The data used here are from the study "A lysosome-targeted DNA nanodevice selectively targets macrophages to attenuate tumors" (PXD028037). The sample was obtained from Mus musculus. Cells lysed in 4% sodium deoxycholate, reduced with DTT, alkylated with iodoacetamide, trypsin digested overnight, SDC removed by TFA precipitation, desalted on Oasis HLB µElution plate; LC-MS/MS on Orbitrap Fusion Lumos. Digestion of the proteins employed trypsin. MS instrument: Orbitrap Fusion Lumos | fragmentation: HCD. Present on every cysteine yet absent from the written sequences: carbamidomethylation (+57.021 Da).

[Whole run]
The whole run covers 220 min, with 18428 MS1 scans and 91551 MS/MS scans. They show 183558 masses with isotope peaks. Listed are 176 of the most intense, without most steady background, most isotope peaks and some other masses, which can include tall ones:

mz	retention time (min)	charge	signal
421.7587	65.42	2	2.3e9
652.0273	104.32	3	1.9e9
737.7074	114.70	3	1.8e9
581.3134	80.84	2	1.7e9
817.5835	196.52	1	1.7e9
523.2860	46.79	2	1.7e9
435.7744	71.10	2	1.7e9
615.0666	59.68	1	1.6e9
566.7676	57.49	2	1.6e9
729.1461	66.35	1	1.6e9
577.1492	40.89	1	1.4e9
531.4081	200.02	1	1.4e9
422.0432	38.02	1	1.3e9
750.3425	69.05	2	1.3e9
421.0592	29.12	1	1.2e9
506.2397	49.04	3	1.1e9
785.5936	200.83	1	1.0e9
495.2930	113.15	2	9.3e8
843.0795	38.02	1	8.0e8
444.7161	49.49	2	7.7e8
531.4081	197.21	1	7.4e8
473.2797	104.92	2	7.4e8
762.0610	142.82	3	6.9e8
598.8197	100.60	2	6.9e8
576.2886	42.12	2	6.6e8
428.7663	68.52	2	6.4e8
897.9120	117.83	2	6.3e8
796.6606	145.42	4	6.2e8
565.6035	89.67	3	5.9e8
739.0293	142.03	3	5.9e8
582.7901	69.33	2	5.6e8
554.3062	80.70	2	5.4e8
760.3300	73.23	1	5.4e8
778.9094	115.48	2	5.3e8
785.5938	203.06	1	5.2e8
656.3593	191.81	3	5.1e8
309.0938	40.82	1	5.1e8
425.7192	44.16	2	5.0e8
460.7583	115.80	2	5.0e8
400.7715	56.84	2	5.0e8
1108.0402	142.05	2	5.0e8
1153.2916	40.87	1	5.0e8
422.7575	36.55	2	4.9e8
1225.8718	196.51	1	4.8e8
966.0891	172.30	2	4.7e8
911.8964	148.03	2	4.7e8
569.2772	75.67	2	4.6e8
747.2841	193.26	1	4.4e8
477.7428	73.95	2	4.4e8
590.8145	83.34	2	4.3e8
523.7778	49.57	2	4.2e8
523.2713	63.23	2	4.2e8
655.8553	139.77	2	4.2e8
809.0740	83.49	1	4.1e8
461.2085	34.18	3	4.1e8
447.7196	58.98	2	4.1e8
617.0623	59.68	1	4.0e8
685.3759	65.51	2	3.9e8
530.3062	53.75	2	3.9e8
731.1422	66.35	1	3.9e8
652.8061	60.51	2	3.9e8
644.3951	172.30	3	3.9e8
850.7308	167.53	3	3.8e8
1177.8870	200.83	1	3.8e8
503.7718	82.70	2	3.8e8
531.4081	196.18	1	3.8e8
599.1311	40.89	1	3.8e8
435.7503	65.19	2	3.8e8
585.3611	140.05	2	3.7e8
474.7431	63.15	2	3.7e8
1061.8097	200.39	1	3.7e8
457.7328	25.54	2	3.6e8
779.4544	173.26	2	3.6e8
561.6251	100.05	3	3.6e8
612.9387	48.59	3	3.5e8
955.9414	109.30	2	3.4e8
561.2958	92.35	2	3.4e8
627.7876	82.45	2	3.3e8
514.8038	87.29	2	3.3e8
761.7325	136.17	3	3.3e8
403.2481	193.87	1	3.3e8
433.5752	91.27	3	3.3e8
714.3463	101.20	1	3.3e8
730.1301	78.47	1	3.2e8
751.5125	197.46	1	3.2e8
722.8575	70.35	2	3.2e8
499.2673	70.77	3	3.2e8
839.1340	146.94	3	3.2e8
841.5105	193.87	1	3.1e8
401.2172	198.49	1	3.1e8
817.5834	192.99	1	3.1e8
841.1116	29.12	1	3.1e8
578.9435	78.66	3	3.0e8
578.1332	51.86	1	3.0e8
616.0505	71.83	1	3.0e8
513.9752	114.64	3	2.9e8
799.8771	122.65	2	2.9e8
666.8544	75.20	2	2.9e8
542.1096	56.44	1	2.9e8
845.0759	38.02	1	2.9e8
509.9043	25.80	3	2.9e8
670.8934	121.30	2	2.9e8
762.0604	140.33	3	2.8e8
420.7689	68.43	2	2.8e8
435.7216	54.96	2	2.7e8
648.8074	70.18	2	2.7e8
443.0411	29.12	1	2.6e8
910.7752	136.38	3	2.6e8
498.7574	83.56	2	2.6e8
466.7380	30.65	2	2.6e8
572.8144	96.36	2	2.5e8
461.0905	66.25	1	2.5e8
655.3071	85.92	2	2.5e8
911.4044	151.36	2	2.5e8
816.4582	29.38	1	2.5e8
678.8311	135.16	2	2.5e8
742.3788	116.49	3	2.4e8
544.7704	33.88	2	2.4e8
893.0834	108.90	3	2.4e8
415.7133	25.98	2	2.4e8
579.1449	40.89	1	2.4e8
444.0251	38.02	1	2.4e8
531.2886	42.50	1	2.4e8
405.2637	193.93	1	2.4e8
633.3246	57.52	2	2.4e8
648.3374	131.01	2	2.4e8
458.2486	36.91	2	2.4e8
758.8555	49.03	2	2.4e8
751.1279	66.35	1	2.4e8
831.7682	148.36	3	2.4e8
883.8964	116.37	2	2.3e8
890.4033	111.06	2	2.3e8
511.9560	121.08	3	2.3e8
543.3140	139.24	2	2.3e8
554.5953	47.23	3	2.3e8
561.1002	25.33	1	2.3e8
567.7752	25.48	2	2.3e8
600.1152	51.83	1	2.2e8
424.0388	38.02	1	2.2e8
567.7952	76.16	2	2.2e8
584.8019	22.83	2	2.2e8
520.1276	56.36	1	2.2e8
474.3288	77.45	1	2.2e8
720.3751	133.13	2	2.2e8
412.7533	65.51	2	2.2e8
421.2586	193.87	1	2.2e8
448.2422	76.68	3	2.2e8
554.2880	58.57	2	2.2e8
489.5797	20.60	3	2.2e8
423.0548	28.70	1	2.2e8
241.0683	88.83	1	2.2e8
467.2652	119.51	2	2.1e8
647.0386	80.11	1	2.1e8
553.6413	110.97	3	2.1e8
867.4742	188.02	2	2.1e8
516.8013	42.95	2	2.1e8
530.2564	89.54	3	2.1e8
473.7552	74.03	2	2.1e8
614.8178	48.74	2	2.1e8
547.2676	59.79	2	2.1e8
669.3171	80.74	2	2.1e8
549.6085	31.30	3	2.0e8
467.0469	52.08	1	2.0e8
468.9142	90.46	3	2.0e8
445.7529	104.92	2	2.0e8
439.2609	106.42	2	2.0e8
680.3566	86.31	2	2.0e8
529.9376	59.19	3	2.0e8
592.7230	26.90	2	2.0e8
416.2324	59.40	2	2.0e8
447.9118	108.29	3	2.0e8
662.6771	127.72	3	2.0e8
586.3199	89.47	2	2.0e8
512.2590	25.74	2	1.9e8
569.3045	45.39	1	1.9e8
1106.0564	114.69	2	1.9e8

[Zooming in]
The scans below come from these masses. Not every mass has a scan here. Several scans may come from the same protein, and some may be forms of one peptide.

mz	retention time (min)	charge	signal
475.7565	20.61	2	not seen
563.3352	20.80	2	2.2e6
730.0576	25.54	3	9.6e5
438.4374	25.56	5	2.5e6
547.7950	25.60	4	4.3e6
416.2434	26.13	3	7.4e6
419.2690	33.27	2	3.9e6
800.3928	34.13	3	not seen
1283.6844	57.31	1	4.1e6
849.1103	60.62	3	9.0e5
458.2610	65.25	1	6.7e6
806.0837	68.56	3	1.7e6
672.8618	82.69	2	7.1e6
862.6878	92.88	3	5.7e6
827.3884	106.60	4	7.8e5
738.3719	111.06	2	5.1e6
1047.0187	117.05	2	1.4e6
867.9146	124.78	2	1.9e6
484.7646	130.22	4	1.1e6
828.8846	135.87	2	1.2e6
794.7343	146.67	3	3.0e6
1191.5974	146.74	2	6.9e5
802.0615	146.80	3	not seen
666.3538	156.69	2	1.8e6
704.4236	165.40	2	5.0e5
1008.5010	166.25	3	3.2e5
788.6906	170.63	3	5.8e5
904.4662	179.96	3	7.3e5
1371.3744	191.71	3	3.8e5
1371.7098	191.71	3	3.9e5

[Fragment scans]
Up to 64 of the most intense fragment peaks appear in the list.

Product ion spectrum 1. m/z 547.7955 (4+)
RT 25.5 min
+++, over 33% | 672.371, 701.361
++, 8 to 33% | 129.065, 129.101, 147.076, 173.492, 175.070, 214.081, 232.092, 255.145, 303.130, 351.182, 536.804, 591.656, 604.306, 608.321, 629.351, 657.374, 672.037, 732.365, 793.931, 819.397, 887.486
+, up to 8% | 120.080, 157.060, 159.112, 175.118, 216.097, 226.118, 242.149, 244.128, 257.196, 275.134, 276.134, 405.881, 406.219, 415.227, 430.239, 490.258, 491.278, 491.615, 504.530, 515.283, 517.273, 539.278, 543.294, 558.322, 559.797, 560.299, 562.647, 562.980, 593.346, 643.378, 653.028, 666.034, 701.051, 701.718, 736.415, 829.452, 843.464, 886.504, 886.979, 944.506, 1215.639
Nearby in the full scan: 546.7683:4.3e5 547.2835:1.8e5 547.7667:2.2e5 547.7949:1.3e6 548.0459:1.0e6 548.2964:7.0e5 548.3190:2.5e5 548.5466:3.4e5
Best candidate: SSGALSVDKKPTSTKPSSSAPR (prob. 0.99)
Protein: Microtubule-associated protein 4 (Map4, P27546)
Explained peaks: GA internal at 129.065, a2 at 147.076, b2-H2O at 157.060, b2 at 175.070, y1 at 175.118, b3-H2O at 214.081, SGA internal at 216.097, b3 at 232.092, GAL internal at 242.149, DK internal at 244.128, y2-NH3 at 255.145, KK internal at 257.196, a4 at 275.134, b4 at 303.130, y7++ at 351.182, y12+++ at 405.881, y8-H2O++ at 406.219, y8++ at 415.227, y4 at 430.239, y14+++ at 491.278, y14+++ isotope at 491.615, PTSTK internal at 515.283, y5 at 517.273, precursor-H2O++++ at 543.294, y11++ at 559.797, y11++ isotope at 560.299, y16+++ at 562.647, y16+++ isotope at 562.980, y17+++ at 591.656, y6 at 604.306, y12++ at 608.321, y18+++ at 629.351, y19+++ at 653.028, y20+++ at 672.037, y13++ at 672.371, y21+++ at 701.051, y7 at 701.361, y14++ at 736.415, y15++ at 793.931, y8 at 829.452, y16++ at 843.464, y17++ at 886.979, y17++ isotope at 887.486, y12 at 1215.639

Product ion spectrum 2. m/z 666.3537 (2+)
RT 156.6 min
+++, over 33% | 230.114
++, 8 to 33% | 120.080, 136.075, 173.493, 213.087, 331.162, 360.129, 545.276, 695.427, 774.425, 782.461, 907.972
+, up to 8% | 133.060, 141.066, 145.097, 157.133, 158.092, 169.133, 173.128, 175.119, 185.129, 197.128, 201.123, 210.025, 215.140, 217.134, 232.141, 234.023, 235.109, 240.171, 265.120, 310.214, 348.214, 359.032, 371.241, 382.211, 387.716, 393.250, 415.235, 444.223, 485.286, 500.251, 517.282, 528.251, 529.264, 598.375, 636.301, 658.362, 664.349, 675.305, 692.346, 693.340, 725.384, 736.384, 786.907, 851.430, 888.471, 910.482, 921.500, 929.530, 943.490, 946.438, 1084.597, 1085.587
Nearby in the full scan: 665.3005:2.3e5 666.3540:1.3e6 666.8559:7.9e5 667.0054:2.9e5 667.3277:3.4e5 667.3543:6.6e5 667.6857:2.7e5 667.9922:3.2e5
Best candidate: unassigned

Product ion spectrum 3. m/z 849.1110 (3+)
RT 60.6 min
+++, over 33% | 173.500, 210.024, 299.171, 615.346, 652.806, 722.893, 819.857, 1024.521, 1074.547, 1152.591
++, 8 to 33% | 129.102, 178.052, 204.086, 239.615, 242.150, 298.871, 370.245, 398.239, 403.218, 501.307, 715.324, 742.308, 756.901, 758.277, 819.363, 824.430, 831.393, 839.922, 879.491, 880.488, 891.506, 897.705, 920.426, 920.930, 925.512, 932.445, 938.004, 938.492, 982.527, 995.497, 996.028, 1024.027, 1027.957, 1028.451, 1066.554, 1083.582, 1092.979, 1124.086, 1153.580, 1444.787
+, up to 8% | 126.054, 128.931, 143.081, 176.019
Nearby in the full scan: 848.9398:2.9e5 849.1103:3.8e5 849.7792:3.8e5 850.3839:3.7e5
Best candidate: AAVGVTGN[Deamidated]DITTPPNKEPPPSPEKK (prob. 0.85)
Protein: Microtubule-associated protein 4 (Map4, P27546)
Explained peaks: y1-H2O at 129.102, b2 at 143.081, b3 at 242.150, b4 at 299.171, a5 at 370.245, b5 at 398.239, y4 at 501.307, y13++ at 722.893, y8 at 879.491, y16++ at 880.488, y17++ at 938.004, y18++ at 995.497, y19++ at 1024.027, y19++ isotope at 1024.521, y20++ at 1074.547, y21++ at 1124.086, y22++ at 1152.591, y13 at 1444.787

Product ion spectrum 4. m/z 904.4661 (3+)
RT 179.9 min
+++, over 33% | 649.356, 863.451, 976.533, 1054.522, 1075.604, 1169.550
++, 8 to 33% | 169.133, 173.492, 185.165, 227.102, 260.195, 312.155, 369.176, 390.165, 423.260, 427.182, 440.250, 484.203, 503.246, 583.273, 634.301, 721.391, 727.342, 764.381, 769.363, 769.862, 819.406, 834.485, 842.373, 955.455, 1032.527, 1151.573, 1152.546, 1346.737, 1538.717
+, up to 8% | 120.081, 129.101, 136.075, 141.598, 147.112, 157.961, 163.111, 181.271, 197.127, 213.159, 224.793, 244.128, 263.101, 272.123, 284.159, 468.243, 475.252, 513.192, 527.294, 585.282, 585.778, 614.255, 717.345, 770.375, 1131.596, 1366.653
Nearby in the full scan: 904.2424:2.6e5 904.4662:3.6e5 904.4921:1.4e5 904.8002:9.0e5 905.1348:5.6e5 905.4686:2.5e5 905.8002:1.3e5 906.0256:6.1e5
Best candidate: DFVDHIDLVDPVDGVVLVDPEYLK (prob. 0.99)
Protein: Beta-arrestin-1 (Arrb1, Q8BWG8)
Explained peaks: imm. F at 120.081, y1-H2O at 129.101, imm. Y at 136.075, y1 at 147.112, PV-CO internal at 169.133, LV-CO internal at 185.165, PV internal at 197.127, LV internal at 213.159, PE internal at 227.102, y2 at 260.195, b2 at 263.101, VDG internal at 272.123, VDP internal at 312.155, PVDG internal at 369.176, PEY internal at 390.165, y3 at 423.260, DPVD internal at 427.182, PVDGV internal at 468.243, PEYL internal at 503.246, b10++ at 585.282, b5 at 614.255, y5 at 649.356, b6 at 727.342, y6 at 764.381, b14++ at 769.363, b14++ isotope at 769.862, b7 at 842.373, y7 at 863.451, b8 at 955.455, y8 at 976.533, b9 at 1054.522, y9 at 1075.604, b10 at 1169.550, y12 at 1346.737

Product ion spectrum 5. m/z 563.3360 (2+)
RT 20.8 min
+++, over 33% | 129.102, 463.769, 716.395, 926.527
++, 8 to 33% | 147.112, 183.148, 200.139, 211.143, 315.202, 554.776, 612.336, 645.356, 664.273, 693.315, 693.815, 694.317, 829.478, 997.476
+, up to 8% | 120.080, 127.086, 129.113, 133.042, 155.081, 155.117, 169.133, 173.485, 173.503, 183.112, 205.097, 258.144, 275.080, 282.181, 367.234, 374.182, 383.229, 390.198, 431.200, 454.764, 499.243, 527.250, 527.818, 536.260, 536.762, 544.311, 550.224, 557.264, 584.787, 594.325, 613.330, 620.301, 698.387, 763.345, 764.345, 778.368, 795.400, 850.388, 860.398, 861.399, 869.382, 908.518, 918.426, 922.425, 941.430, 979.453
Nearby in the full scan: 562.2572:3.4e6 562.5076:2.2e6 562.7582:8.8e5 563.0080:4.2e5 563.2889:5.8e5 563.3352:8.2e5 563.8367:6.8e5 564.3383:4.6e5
Best candidate: AKPLATTQPAK (prob. 0.99)
Protein: Microtubule-associated protein 4 (Map4, P27546)
Explained peaks: y1-H2O at 129.102, y1 at 147.112, b2-NH3 at 183.112, PL-CO internal at 183.148, b2 at 200.139, PL internal at 211.143, PLA internal at 282.181, y3 at 315.202, PLAT internal at 383.229, b9++ at 454.764, y9++ at 463.769, y10++ at 527.818, y5 at 544.311, PLATTQ internal at 612.336, y6 at 645.356, y7-H2O at 698.387, y7 at 716.395, y8 at 829.478, b9 at 908.518, y9 at 926.527

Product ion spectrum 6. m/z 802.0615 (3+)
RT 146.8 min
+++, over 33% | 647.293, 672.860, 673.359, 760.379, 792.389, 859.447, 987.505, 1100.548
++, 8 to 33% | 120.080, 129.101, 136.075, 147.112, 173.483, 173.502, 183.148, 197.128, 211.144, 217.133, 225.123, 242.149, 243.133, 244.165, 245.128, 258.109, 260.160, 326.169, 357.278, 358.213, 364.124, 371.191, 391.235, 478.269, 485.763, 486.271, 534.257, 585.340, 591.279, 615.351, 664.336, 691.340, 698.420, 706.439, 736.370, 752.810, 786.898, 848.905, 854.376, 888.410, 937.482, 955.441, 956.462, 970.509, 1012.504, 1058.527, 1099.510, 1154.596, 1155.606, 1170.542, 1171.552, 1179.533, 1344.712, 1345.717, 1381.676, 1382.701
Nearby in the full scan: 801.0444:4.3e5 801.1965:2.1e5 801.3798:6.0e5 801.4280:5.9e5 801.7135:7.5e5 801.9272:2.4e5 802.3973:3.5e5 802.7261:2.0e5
Best candidate: AAEQMSTLPIDAPSPLENLEQK plus a sodium ion in place of a proton (+21.982 Da), site not determined (prob. 0.40)
Protein: Microtubule-associated protein 4 (Map4, P27546), if the peptide is right
Explained peaks: y1-H2O at 129.101, y1 at 147.112, y8++ at 485.763, y6 at 760.379, y14++ at 786.898, y17++ at 937.482, y8 at 970.509, y19-NH3++ at 1058.527, y10 at 1154.596, y10 isotope at 1155.606, b11 at 1179.533

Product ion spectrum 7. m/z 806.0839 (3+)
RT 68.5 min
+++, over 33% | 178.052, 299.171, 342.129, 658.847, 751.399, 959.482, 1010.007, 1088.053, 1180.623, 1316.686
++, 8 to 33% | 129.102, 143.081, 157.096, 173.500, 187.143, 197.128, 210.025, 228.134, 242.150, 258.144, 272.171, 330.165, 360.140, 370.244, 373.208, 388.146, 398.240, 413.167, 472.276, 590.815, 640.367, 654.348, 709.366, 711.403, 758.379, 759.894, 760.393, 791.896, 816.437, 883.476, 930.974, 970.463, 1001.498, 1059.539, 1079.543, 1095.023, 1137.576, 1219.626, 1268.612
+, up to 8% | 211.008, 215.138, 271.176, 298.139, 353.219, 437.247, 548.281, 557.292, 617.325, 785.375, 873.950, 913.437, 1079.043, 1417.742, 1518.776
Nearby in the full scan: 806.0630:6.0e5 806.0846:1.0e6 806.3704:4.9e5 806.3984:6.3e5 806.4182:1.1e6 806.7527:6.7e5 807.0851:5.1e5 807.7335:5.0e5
Relative to scan 3, the neutral mass is about 129.08 Da lighter. Shared peaks include that scan's b2, b3, b4 and b5. Moved by the same mass, divided by the ion's charge: that scan's y18++ to 930.974 (y17++ here), y19++ to 959.482 (y18++ here), y20++ to 1010.007 (y19++ here), y21++ to 1059.539 (y20++ here), y22++ to 1088.053 (y21++ here).
Best candidate: AAVGVTGNDITTPPNKEPPPSPEK (prob. 0.99)
Protein: Microtubule-associated protein 4 (Map4, P27546)
Explained peaks: y1-H2O at 129.102, b2 at 143.081, VG internal at 157.096, IT-CO internal at 187.143, IT-H2O internal at 197.128, IT internal at 215.138, AVG internal at 228.134, b3 at 242.150, y2-H2O at 258.144, a4 at 271.176, b4 at 299.171, DIT internal at 330.165, a5 at 370.244, y3 at 373.208, TGND internal at 388.146, b5 at 398.240, PPNK internal at 437.247, y5 at 557.292, y6 at 654.348, y12++ at 658.847, y13++ at 709.366, y7 at 751.399, y14++ at 759.894, b16-NH3++ at 760.393, b9 at 785.375, y15++ at 816.437, y16++ at 873.950, y17++ at 930.974, y18++ at 959.482, y19-NH3++ at 1001.498, y19++ at 1010.007, y20++ at 1059.539, y21-H2O++ at 1079.043, y21-NH3++ at 1079.543, y21++ at 1088.053, y22++ at 1137.576, y11 at 1219.626, y12 at 1316.686, y13 at 1417.742, y14 at 1518.776

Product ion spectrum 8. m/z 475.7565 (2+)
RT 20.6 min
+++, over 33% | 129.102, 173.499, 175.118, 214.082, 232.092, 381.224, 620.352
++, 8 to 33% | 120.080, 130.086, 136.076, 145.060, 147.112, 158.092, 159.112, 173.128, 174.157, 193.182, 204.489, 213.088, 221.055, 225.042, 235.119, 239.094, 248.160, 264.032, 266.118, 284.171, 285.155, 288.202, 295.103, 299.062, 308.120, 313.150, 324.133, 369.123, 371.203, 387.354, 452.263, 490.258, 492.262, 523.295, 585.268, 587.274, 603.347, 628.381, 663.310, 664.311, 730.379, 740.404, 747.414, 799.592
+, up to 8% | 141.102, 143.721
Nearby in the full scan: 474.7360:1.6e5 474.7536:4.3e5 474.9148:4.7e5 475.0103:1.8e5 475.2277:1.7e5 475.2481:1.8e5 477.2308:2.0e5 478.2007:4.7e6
Best candidate: SGSVPAAPHK (prob. 0.99)
Protein: Microtubule-associated protein 4 (Map4, P27546)
Explained peaks: y1-H2O at 129.102, y1-NH3 at 130.086, b2 at 145.060, y1 at 147.112, b3-H2O at 214.082, b3 at 232.092, y2 at 284.171, b4-H2O at 313.150, y3 at 381.224, y4 at 452.263, y5 at 523.295, y6 at 620.352

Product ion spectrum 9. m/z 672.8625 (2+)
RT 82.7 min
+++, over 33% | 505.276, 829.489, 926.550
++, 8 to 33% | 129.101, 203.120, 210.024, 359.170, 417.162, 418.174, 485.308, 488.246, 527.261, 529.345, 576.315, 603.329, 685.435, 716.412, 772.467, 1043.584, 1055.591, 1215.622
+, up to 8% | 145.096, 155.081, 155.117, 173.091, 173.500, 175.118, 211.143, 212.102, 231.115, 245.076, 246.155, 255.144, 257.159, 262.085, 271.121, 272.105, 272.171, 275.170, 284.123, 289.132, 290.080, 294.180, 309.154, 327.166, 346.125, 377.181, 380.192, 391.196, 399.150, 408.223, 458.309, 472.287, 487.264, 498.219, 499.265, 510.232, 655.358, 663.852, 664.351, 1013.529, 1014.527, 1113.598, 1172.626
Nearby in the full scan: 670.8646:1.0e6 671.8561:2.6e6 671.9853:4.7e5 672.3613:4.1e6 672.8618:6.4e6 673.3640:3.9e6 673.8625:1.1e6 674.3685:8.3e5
Best candidate: ATEDVGSGVALVAR (prob. 0.99)
Protein: N-acetylglucosamine-6-phosphate deacetylase (Amdhd2, Q8JZV7)
Explained peaks: a2 at 145.096, b2-H2O at 155.081, b2 at 173.091, y1 at 175.118, y2 at 246.155, b3-H2O at 284.123, TED internal at 346.125, b4-H2O at 399.150, b4 at 417.162, y4 at 458.309, b5-H2O at 498.219, y5 at 529.345, precursor-H2O++ at 663.852, precursor-NH3++ at 664.351, y7 at 685.435, y8 at 772.467, y9 at 829.489, y11 at 1043.584, y12 at 1172.626
Probably co-isolated: KCEPIIMTVPR [z=2] - y2 at 272.171, b2 at 289.132, b3 at 418.174, y4 at 472.287, y5 at 603.329, y6 at 716.412, y8 at 926.550, y9 at 1055.591, y10 at 1215.622

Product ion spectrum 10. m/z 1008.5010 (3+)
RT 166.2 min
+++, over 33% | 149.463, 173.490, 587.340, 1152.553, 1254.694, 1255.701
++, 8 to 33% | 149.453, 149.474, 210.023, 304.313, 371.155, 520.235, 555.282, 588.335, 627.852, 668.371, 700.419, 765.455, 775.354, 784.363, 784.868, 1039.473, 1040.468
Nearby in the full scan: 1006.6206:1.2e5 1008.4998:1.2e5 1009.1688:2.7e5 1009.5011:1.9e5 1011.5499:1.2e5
Best candidate: N[Deamidated]ADLHSGTELIVDNSMAPASDLALPLETK (prob. 0.45)
Protein: Microtubule-associated protein 4 (Map4, P27546), if the peptide is right
Explained peaks: PASD internal at 371.155, b10++ at 520.235, y5 at 587.340, y12++ at 627.852, y6 at 700.419, b15-H2O++ at 775.354, b15++ at 784.363, b15++ isotope at 784.868, b10 at 1039.473, b10 isotope at 1040.468, b11 at 1152.553, y12 at 1254.694, y12 isotope at 1255.701

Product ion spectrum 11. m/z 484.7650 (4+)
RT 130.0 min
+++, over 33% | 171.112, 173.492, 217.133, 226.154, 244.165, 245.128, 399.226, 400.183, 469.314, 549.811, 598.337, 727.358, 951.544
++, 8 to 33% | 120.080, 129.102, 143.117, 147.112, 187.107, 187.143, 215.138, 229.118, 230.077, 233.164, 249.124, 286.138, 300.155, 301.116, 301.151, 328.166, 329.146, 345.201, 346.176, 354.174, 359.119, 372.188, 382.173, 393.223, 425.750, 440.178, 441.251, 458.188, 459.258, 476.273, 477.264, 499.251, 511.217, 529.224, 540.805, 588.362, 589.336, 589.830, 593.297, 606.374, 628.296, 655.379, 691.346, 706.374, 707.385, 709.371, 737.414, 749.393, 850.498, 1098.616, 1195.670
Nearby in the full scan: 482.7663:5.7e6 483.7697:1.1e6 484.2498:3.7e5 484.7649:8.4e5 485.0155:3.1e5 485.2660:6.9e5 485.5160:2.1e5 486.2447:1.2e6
Best candidate: GGDVAVELPFTLMHPKPK (prob. 0.99)
Protein: a variant or close relative of Beta-arrestin-1 (Arrb1, Q8BWG8)
Explained peaks: imm. F at 120.080, y1-H2O at 129.102, VA-CO internal at 143.117, y1 at 147.112, VA internal at 171.112, TL-CO internal at 187.143, TL internal at 215.138, PF-CO internal at 217.133, y2-H2O at 226.154, VE internal at 229.118, b3 at 230.077, y2 at 244.165, PF internal at 245.128, FT internal at 249.124, DVA internal at 286.138, AVE internal at 300.155, a4 at 301.151, PFT-H2O internal at 328.166, b4 at 329.146, PFT internal at 346.176, a5 at 372.188, b5-H2O at 382.173, y10+++ at 399.226, b5 at 400.183, y7++ at 425.750, LPFT internal at 459.258, y4 at 469.314, y8++ at 476.273, b6 at 499.251, y9-H2O++ at 540.805, y9++ at 549.811, y10-NH3++ at 589.830, y10++ at 598.337, y5 at 606.374, b7 at 628.296, PFTLMH internal at 727.358, y6 at 737.414, y7 at 850.498, y8 at 951.544, y9 at 1098.616, y10 at 1195.670

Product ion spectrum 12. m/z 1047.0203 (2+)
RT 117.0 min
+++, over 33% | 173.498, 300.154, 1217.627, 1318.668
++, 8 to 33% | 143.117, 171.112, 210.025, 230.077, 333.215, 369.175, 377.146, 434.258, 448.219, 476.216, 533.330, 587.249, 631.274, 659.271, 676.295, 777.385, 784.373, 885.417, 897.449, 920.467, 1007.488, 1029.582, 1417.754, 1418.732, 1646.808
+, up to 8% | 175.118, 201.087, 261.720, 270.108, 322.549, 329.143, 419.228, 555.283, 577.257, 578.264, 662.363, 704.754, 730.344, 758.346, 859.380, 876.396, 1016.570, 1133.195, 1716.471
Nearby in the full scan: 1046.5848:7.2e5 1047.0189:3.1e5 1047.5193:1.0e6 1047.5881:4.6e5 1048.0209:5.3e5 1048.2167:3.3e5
Best candidate: VAEFN[Deamidated]NVTPLSEEEVTSVK (prob. 0.55); alternatively VAEFNN[Deamidated]VTPLSEEEVTSVK (prob. 0.45)
The site of the modification is ambiguous.
Protein: Microtubule-associated protein 4 (Map4, P27546)
Explained peaks, taking the likeliest candidate: a2 at 143.117, b2 at 171.112, AE internal at 201.087, N[Deamidated]N internal at 230.077, b3 at 300.154, N[Deamidated]NV internal at 329.143, y3 at 333.215, FN[Deamidated]N internal at 377.146, y4 at 434.258, FN[Deamidated]NV internal at 476.216, y5 at 533.330, b6-NH3 at 659.271, y6 at 662.363, b6 at 676.295, b7-NH3 at 758.346, b8-NH3 at 859.380, b8 at 876.396, y16++ at 897.449, y8 at 920.467, y9 at 1007.488, y11 at 1217.627, y12 at 1318.668, y13 at 1417.754, y15 at 1646.808

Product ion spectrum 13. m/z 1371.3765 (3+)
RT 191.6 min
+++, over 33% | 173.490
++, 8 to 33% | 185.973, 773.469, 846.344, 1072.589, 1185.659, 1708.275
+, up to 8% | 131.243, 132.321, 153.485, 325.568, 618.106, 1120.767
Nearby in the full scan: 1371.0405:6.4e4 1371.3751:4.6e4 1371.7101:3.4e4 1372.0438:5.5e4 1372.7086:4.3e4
Best candidate: NDESSAEIPVAQETVVSETEVVLATEVVLPSDPITTLTK with an M+1 precursor (prob. 0.60)
Protein: Microtubule-associated protein 4 (Map4, P27546), if the peptide is right
Explained peaks: y7 at 773.469, b8 at 846.344, y10 at 1072.589, y11 at 1185.659

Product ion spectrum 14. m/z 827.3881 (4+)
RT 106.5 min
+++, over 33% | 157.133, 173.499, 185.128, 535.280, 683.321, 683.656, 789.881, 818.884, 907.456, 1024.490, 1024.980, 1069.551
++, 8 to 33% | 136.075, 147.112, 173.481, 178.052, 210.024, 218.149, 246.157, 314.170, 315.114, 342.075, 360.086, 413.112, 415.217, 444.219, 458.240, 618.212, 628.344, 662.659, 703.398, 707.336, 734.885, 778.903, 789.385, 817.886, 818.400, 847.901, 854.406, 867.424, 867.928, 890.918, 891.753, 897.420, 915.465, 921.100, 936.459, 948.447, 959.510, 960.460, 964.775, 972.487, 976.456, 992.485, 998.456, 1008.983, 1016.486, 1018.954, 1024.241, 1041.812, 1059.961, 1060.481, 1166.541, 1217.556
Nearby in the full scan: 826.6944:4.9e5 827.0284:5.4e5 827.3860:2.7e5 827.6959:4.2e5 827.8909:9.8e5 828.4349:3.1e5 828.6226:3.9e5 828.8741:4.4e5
Best candidate: ALETMAEQTTDVVHSPSTDTTPGPDTEAALAK, carrying a sodium ion in place of a proton (+21.982 Da) at an undetermined site (prob. 0.40)
Protein: Microtubule-associated protein 4 (Map4, P27546), if the peptide is right
Explained peaks: y1 at 147.112, a2 at 157.133, b2 at 185.128, y2 at 218.149, b3 at 314.170, b4 at 415.217, y9++ at 458.240, y11++ at 535.280, y7 at 703.398, y25+++ at 854.406, y18++ at 890.918, y26+++ at 897.420, y9 at 915.465, y27+++ at 921.100, y28+++ at 964.775, y10 at 972.487, y29+++ at 998.456, y20++ at 1008.983, b20-H2O++ at 1059.961, y11 at 1069.551, y23++ at 1166.541

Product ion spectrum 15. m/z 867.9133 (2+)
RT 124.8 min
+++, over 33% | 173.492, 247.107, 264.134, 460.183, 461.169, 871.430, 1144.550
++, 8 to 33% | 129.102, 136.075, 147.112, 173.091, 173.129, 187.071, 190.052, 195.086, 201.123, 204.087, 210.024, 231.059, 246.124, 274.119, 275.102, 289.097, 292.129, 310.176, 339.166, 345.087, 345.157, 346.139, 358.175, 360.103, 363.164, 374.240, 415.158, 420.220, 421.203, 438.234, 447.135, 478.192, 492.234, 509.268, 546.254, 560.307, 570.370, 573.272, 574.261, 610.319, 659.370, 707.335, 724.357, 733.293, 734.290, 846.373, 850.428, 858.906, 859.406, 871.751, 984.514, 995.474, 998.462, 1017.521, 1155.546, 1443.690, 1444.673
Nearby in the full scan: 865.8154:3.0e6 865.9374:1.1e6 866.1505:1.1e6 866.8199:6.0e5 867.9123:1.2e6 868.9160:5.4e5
Best candidate: QYADICLFNTAQYK (prob. 0.99)
Protein: Beta-arrestin-1 (Arrb1, Q8BWG8)
Explained peaks: y1-H2O at 129.102, imm. Y at 136.075, y1 at 147.112, TA internal at 173.091, AD internal at 187.071, a2 at 264.134, b2-H2O at 274.119, b2-NH3 at 275.102, b2 at 292.129, y2 at 310.176, b3-H2O at 345.157, b3-NH3 at 346.139, b3 at 363.164, y3-H2O at 420.220, y3-NH3 at 421.203, y3 at 438.234, b4-H2O at 460.183, b4-NH3 at 461.169, b4 at 478.192, y4 at 509.268, b5-H2O at 573.272, y5 at 610.319, y6-NH3 at 707.335, y6 at 724.357, b6-H2O at 733.293, b7-H2O at 846.373, precursor-H2O++ at 858.906, precursor-H2O++ isotope at 859.406, y7 at 871.430, y8 at 984.514, y9 at 1144.550, y12 at 1443.690

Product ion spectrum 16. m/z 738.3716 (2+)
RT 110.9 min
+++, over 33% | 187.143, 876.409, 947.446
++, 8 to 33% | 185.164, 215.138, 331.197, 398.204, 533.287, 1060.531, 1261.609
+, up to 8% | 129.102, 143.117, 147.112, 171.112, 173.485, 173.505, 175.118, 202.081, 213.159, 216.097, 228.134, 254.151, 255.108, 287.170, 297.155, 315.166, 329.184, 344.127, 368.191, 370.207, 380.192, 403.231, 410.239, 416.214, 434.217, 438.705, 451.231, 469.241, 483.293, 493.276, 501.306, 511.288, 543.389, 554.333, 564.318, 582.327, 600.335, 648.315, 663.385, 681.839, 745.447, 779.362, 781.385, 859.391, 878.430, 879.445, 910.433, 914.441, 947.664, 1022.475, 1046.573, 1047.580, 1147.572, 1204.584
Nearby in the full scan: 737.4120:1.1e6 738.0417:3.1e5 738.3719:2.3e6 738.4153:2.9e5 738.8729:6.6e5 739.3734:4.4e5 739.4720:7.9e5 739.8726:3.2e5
Best candidate: TLGGSIAPMDVCVR (prob. 0.99)
Protein: N-acetylglucosamine-6-phosphate deacetylase (Amdhd2, Q8JZV7)
Explained peaks: LG-CO internal at 143.117, LG internal at 171.112, y1 at 175.118, a2 at 187.143, GGS internal at 202.081, b2 at 215.138, LGG internal at 228.134, b3-H2O at 254.151, LGGS internal at 315.166, b4 at 329.184, PMD internal at 344.127, b5-H2O at 398.204, b5 at 416.214, y3 at 434.217, y7++ at 438.705, b6-H2O at 511.288, y4 at 533.287, b7-H2O at 582.327, b7 at 600.335, y5 at 648.315, y6 at 779.362, y7-NH3 at 859.391, y7 at 876.409, y8 at 947.446, y9 at 1060.531, y10 at 1147.572, y11 at 1204.584, y12 at 1261.609

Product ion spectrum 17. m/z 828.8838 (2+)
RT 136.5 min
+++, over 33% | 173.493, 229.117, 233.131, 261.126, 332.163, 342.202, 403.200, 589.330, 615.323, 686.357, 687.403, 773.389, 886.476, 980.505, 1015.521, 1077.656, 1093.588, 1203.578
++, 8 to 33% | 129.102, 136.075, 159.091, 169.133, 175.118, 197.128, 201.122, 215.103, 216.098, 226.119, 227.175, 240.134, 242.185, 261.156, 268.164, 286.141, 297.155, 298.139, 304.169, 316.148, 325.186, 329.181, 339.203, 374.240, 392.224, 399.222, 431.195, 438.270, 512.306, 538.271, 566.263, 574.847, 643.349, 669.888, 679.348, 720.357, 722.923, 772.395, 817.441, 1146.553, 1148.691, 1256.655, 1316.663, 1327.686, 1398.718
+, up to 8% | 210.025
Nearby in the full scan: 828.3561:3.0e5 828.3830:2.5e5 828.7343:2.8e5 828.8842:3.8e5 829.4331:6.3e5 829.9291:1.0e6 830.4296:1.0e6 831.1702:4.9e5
Best candidate: unknown

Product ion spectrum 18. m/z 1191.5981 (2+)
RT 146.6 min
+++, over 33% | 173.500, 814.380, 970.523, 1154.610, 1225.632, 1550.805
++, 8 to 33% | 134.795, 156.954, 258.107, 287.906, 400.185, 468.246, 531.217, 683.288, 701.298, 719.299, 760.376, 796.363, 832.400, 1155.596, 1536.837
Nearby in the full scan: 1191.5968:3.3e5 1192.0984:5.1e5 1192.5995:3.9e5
Best candidate: AAEQMSTLPIDAPSPLENLEQK (prob. 0.90)
Protein: Microtubule-associated protein 4 (Map4, P27546)
Explained peaks: EQ internal at 258.107, b4 at 400.185, b5 at 531.217, b7-H2O at 701.298, b7 at 719.299, y6 at 760.376, b8-H2O at 814.380, b8 at 832.400, y8 at 970.523, y10 at 1154.610, y11 at 1225.632, y14 at 1550.805

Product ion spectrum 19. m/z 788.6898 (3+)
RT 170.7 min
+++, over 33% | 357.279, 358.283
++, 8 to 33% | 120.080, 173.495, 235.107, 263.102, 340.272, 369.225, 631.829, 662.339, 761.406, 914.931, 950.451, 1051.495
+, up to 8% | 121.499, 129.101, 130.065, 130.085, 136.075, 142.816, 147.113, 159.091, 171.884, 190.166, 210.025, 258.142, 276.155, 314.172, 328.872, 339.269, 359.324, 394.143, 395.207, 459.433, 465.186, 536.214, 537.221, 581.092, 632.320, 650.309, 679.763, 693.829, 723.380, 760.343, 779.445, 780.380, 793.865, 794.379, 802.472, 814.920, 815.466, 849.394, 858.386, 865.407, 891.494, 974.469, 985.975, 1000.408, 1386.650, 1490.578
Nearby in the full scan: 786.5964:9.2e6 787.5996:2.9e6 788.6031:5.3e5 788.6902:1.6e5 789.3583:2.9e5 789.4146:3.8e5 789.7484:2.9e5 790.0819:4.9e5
Best candidate: DFMAALEAEPYDDIVGETVEK with a sodium ion in place of a proton (+21.982 Da) (unlocalised) (prob. 0.90)
Protein: Microtubule-associated protein 4 (Map4, P27546)
Explained peaks: imm. F at 120.080, y1-H2O at 129.101, y1-NH3 at 130.085, imm. Y at 136.075, y1 at 147.113, a2 at 235.107, y2-H2O at 258.142, b2 at 263.102, y2 at 276.155, ALE internal at 314.172, b3 at 394.143, b4 at 465.186, b5 at 536.214, y6 at 662.339, y12++ at 693.829, b7-H2O at 760.343, y7 at 761.406, y14++ at 793.865, b8 at 849.394, y15++ at 858.386, y16++ at 914.931, y17++ at 950.451, y18++ at 985.975, y19++ at 1051.495, y12 at 1386.650, b13 at 1490.578

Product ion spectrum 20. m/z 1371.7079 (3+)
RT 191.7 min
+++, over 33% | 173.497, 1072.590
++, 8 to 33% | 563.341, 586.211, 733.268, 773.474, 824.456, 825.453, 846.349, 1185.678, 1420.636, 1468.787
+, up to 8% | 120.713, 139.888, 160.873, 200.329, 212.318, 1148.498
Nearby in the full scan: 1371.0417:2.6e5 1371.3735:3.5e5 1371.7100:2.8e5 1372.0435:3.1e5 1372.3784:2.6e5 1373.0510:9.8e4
Best candidate: NDESSAEIPVAQETVVSETEVVLATEVVLPSDPITTLTK with an M+2 precursor (prob. 0.60)
Protein: Microtubule-associated protein 4 (Map4, P27546), if the peptide is right
Explained peaks: y5 at 563.341, b6-H2O at 586.211, b7 at 733.268, y7 at 773.474, b8 at 846.349, y10 at 1072.590, y11 at 1185.678

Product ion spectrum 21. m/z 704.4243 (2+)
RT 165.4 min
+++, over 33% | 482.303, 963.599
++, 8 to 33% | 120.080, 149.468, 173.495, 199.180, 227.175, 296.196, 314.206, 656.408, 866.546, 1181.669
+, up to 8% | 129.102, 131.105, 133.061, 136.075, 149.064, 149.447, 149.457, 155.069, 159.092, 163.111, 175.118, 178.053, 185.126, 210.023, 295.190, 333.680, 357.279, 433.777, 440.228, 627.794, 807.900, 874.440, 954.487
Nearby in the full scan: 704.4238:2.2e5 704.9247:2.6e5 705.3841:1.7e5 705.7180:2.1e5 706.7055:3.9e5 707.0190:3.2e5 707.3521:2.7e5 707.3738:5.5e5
Best candidate: LLSMPPLPVITAR (prob. 0.99)
Protein: BLOC-2 complex member HPS5 (Hps5, P59438)
Explained peaks: y1 at 175.118, a2 at 199.180, b2 at 227.175, b3-H2O at 296.196, b3 at 314.206, y8++ at 433.777, y9++ at 482.303, y6 at 656.408, y8 at 866.546, y9 at 963.599, y11 at 1181.669

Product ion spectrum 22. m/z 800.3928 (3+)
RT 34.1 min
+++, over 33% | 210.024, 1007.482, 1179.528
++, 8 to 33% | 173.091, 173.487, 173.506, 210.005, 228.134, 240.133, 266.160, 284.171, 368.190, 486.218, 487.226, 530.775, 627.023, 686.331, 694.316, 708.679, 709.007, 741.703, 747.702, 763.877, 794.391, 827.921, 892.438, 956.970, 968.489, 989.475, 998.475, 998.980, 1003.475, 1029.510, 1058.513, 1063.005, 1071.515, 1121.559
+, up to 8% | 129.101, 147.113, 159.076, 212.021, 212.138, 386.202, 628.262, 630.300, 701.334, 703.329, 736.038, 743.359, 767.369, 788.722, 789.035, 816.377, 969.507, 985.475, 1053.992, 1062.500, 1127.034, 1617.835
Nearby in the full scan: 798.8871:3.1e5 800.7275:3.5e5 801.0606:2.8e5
Best candidate: GTVQTEEKPREDSQLASMQHK (prob. 0.99)
Protein: Microtubule-associated protein 4 (Map4, P27546)
Explained peaks: y1-H2O at 129.101, y1 at 147.113, b2 at 159.076, VQ internal at 228.134, b3-H2O at 240.133, y2-H2O at 266.160, y2 at 284.171, b4-H2O at 368.190, b4 at 386.202, y5 at 630.300, y6 at 701.334, y19+++ at 747.702, y13++ at 763.877, precursor-H2O+++ at 794.391, y14++ at 827.921, y15++ at 892.438, y16++ at 956.970, b18-H2O++ at 985.475, y17-H2O++ at 998.475, y17-NH3++ at 998.980, y17++ at 1007.482, y9 at 1029.510, b19++ at 1058.513, y18-H2O++ at 1062.500, y18-NH3++ at 1063.005, y18++ at 1071.515, b20++ at 1127.034

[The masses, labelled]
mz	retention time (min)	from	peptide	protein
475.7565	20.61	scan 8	SGSVPAAPHK	Map4
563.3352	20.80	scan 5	AKPLATTQPAK	Map4
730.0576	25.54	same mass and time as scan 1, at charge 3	SSGALSVDKKPTSTKPSSSAPR	Map4
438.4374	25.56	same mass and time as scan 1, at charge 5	SSGALSVDKKPTSTKPSSSAPR	Map4
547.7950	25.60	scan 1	SSGALSVDKKPTSTKPSSSAPR	Map4
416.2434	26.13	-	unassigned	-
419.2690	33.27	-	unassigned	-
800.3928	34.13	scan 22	GTVQTEEKPREDSQLASMQHK	Map4
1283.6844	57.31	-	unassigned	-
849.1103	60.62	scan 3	AAVGVTGN[Deamidated]DITTPPNKEPPPSPEKK	Map4
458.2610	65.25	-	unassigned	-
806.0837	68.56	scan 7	AAVGVTGNDITTPPNKEPPPSPEK	Map4
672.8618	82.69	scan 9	ATEDVGSGVALVAR	Amdhd2
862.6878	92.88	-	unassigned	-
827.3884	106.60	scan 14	ALETMAEQTTDVVHSPSTDTTPGPDTEAALAK with a sodium ion in place of a proton (+21.982 Da) (unlocalised) (only a guess)	Map4, if the peptide is right
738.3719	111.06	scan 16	TLGGSIAPMDVCVR	Amdhd2
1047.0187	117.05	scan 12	VAEFN[Deamidated]NVTPLSEEEVTSVK (site uncertain)	Map4
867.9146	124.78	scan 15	QYADICLFNTAQYK	Arrb1
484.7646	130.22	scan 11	GGDVAVELPFTLMHPKPK	a variant or close relative of Arrb1
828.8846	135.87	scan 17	unassigned	-
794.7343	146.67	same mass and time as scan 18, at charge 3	AAEQMSTLPIDAPSPLENLEQK	Map4
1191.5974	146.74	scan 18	AAEQMSTLPIDAPSPLENLEQK	Map4
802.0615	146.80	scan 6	AAEQMSTLPIDAPSPLENLEQK and a sodium ion in place of a proton (+21.982 Da), position not fixed by the fragments (only a guess)	Map4, if the peptide is right
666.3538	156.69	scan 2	unassigned	-
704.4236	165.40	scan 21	LLSMPPLPVITAR	Hps5
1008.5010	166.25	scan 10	N[Deamidated]ADLHSGTELIVDNSMAPASDLALPLETK (only a guess)	Map4, if the peptide is right
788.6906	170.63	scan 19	DFMAALEAEPYDDIVGETVEK plus a sodium ion in place of a proton (+21.982 Da), site not determined	Map4
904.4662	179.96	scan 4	DFVDHIDLVDPVDGVVLVDPEYLK	Arrb1
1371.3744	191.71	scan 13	NDESSAEIPVAQETVVSETEVVLATEVVLPSDPITTLTK with an M+1 precursor (uncertain)	Map4, if the peptide is right
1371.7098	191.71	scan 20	NDESSAEIPVAQETVVSETEVVLATEVVLPSDPITTLTK with an M+2 precursor (uncertain)	Map4, if the peptide is right

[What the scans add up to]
- Scans 1, 3, 5, 7, 8, 12, 18, 19 and 22: 9 peptides of Microtubule-associated protein 4 (Map4, P27546). These scans cover residues 24-44, 496-514, 567-587, 604-625, 647-682, 716-725 and 871-892 of its 1125 residues. Scans 6, 10, 13, 14 and 20 may belong here too.
- Scans 4, 11 and 15: 3 peptides of Beta-arrestin-1 (Arrb1, Q8BWG8) or of its close relatives.
- Scans 9 and 16: 2 peptides of N-acetylglucosamine-6-phosphate deacetylase (Amdhd2, Q8JZV7). These scans cover residues 83-96 and 327-340 of its 409 residues.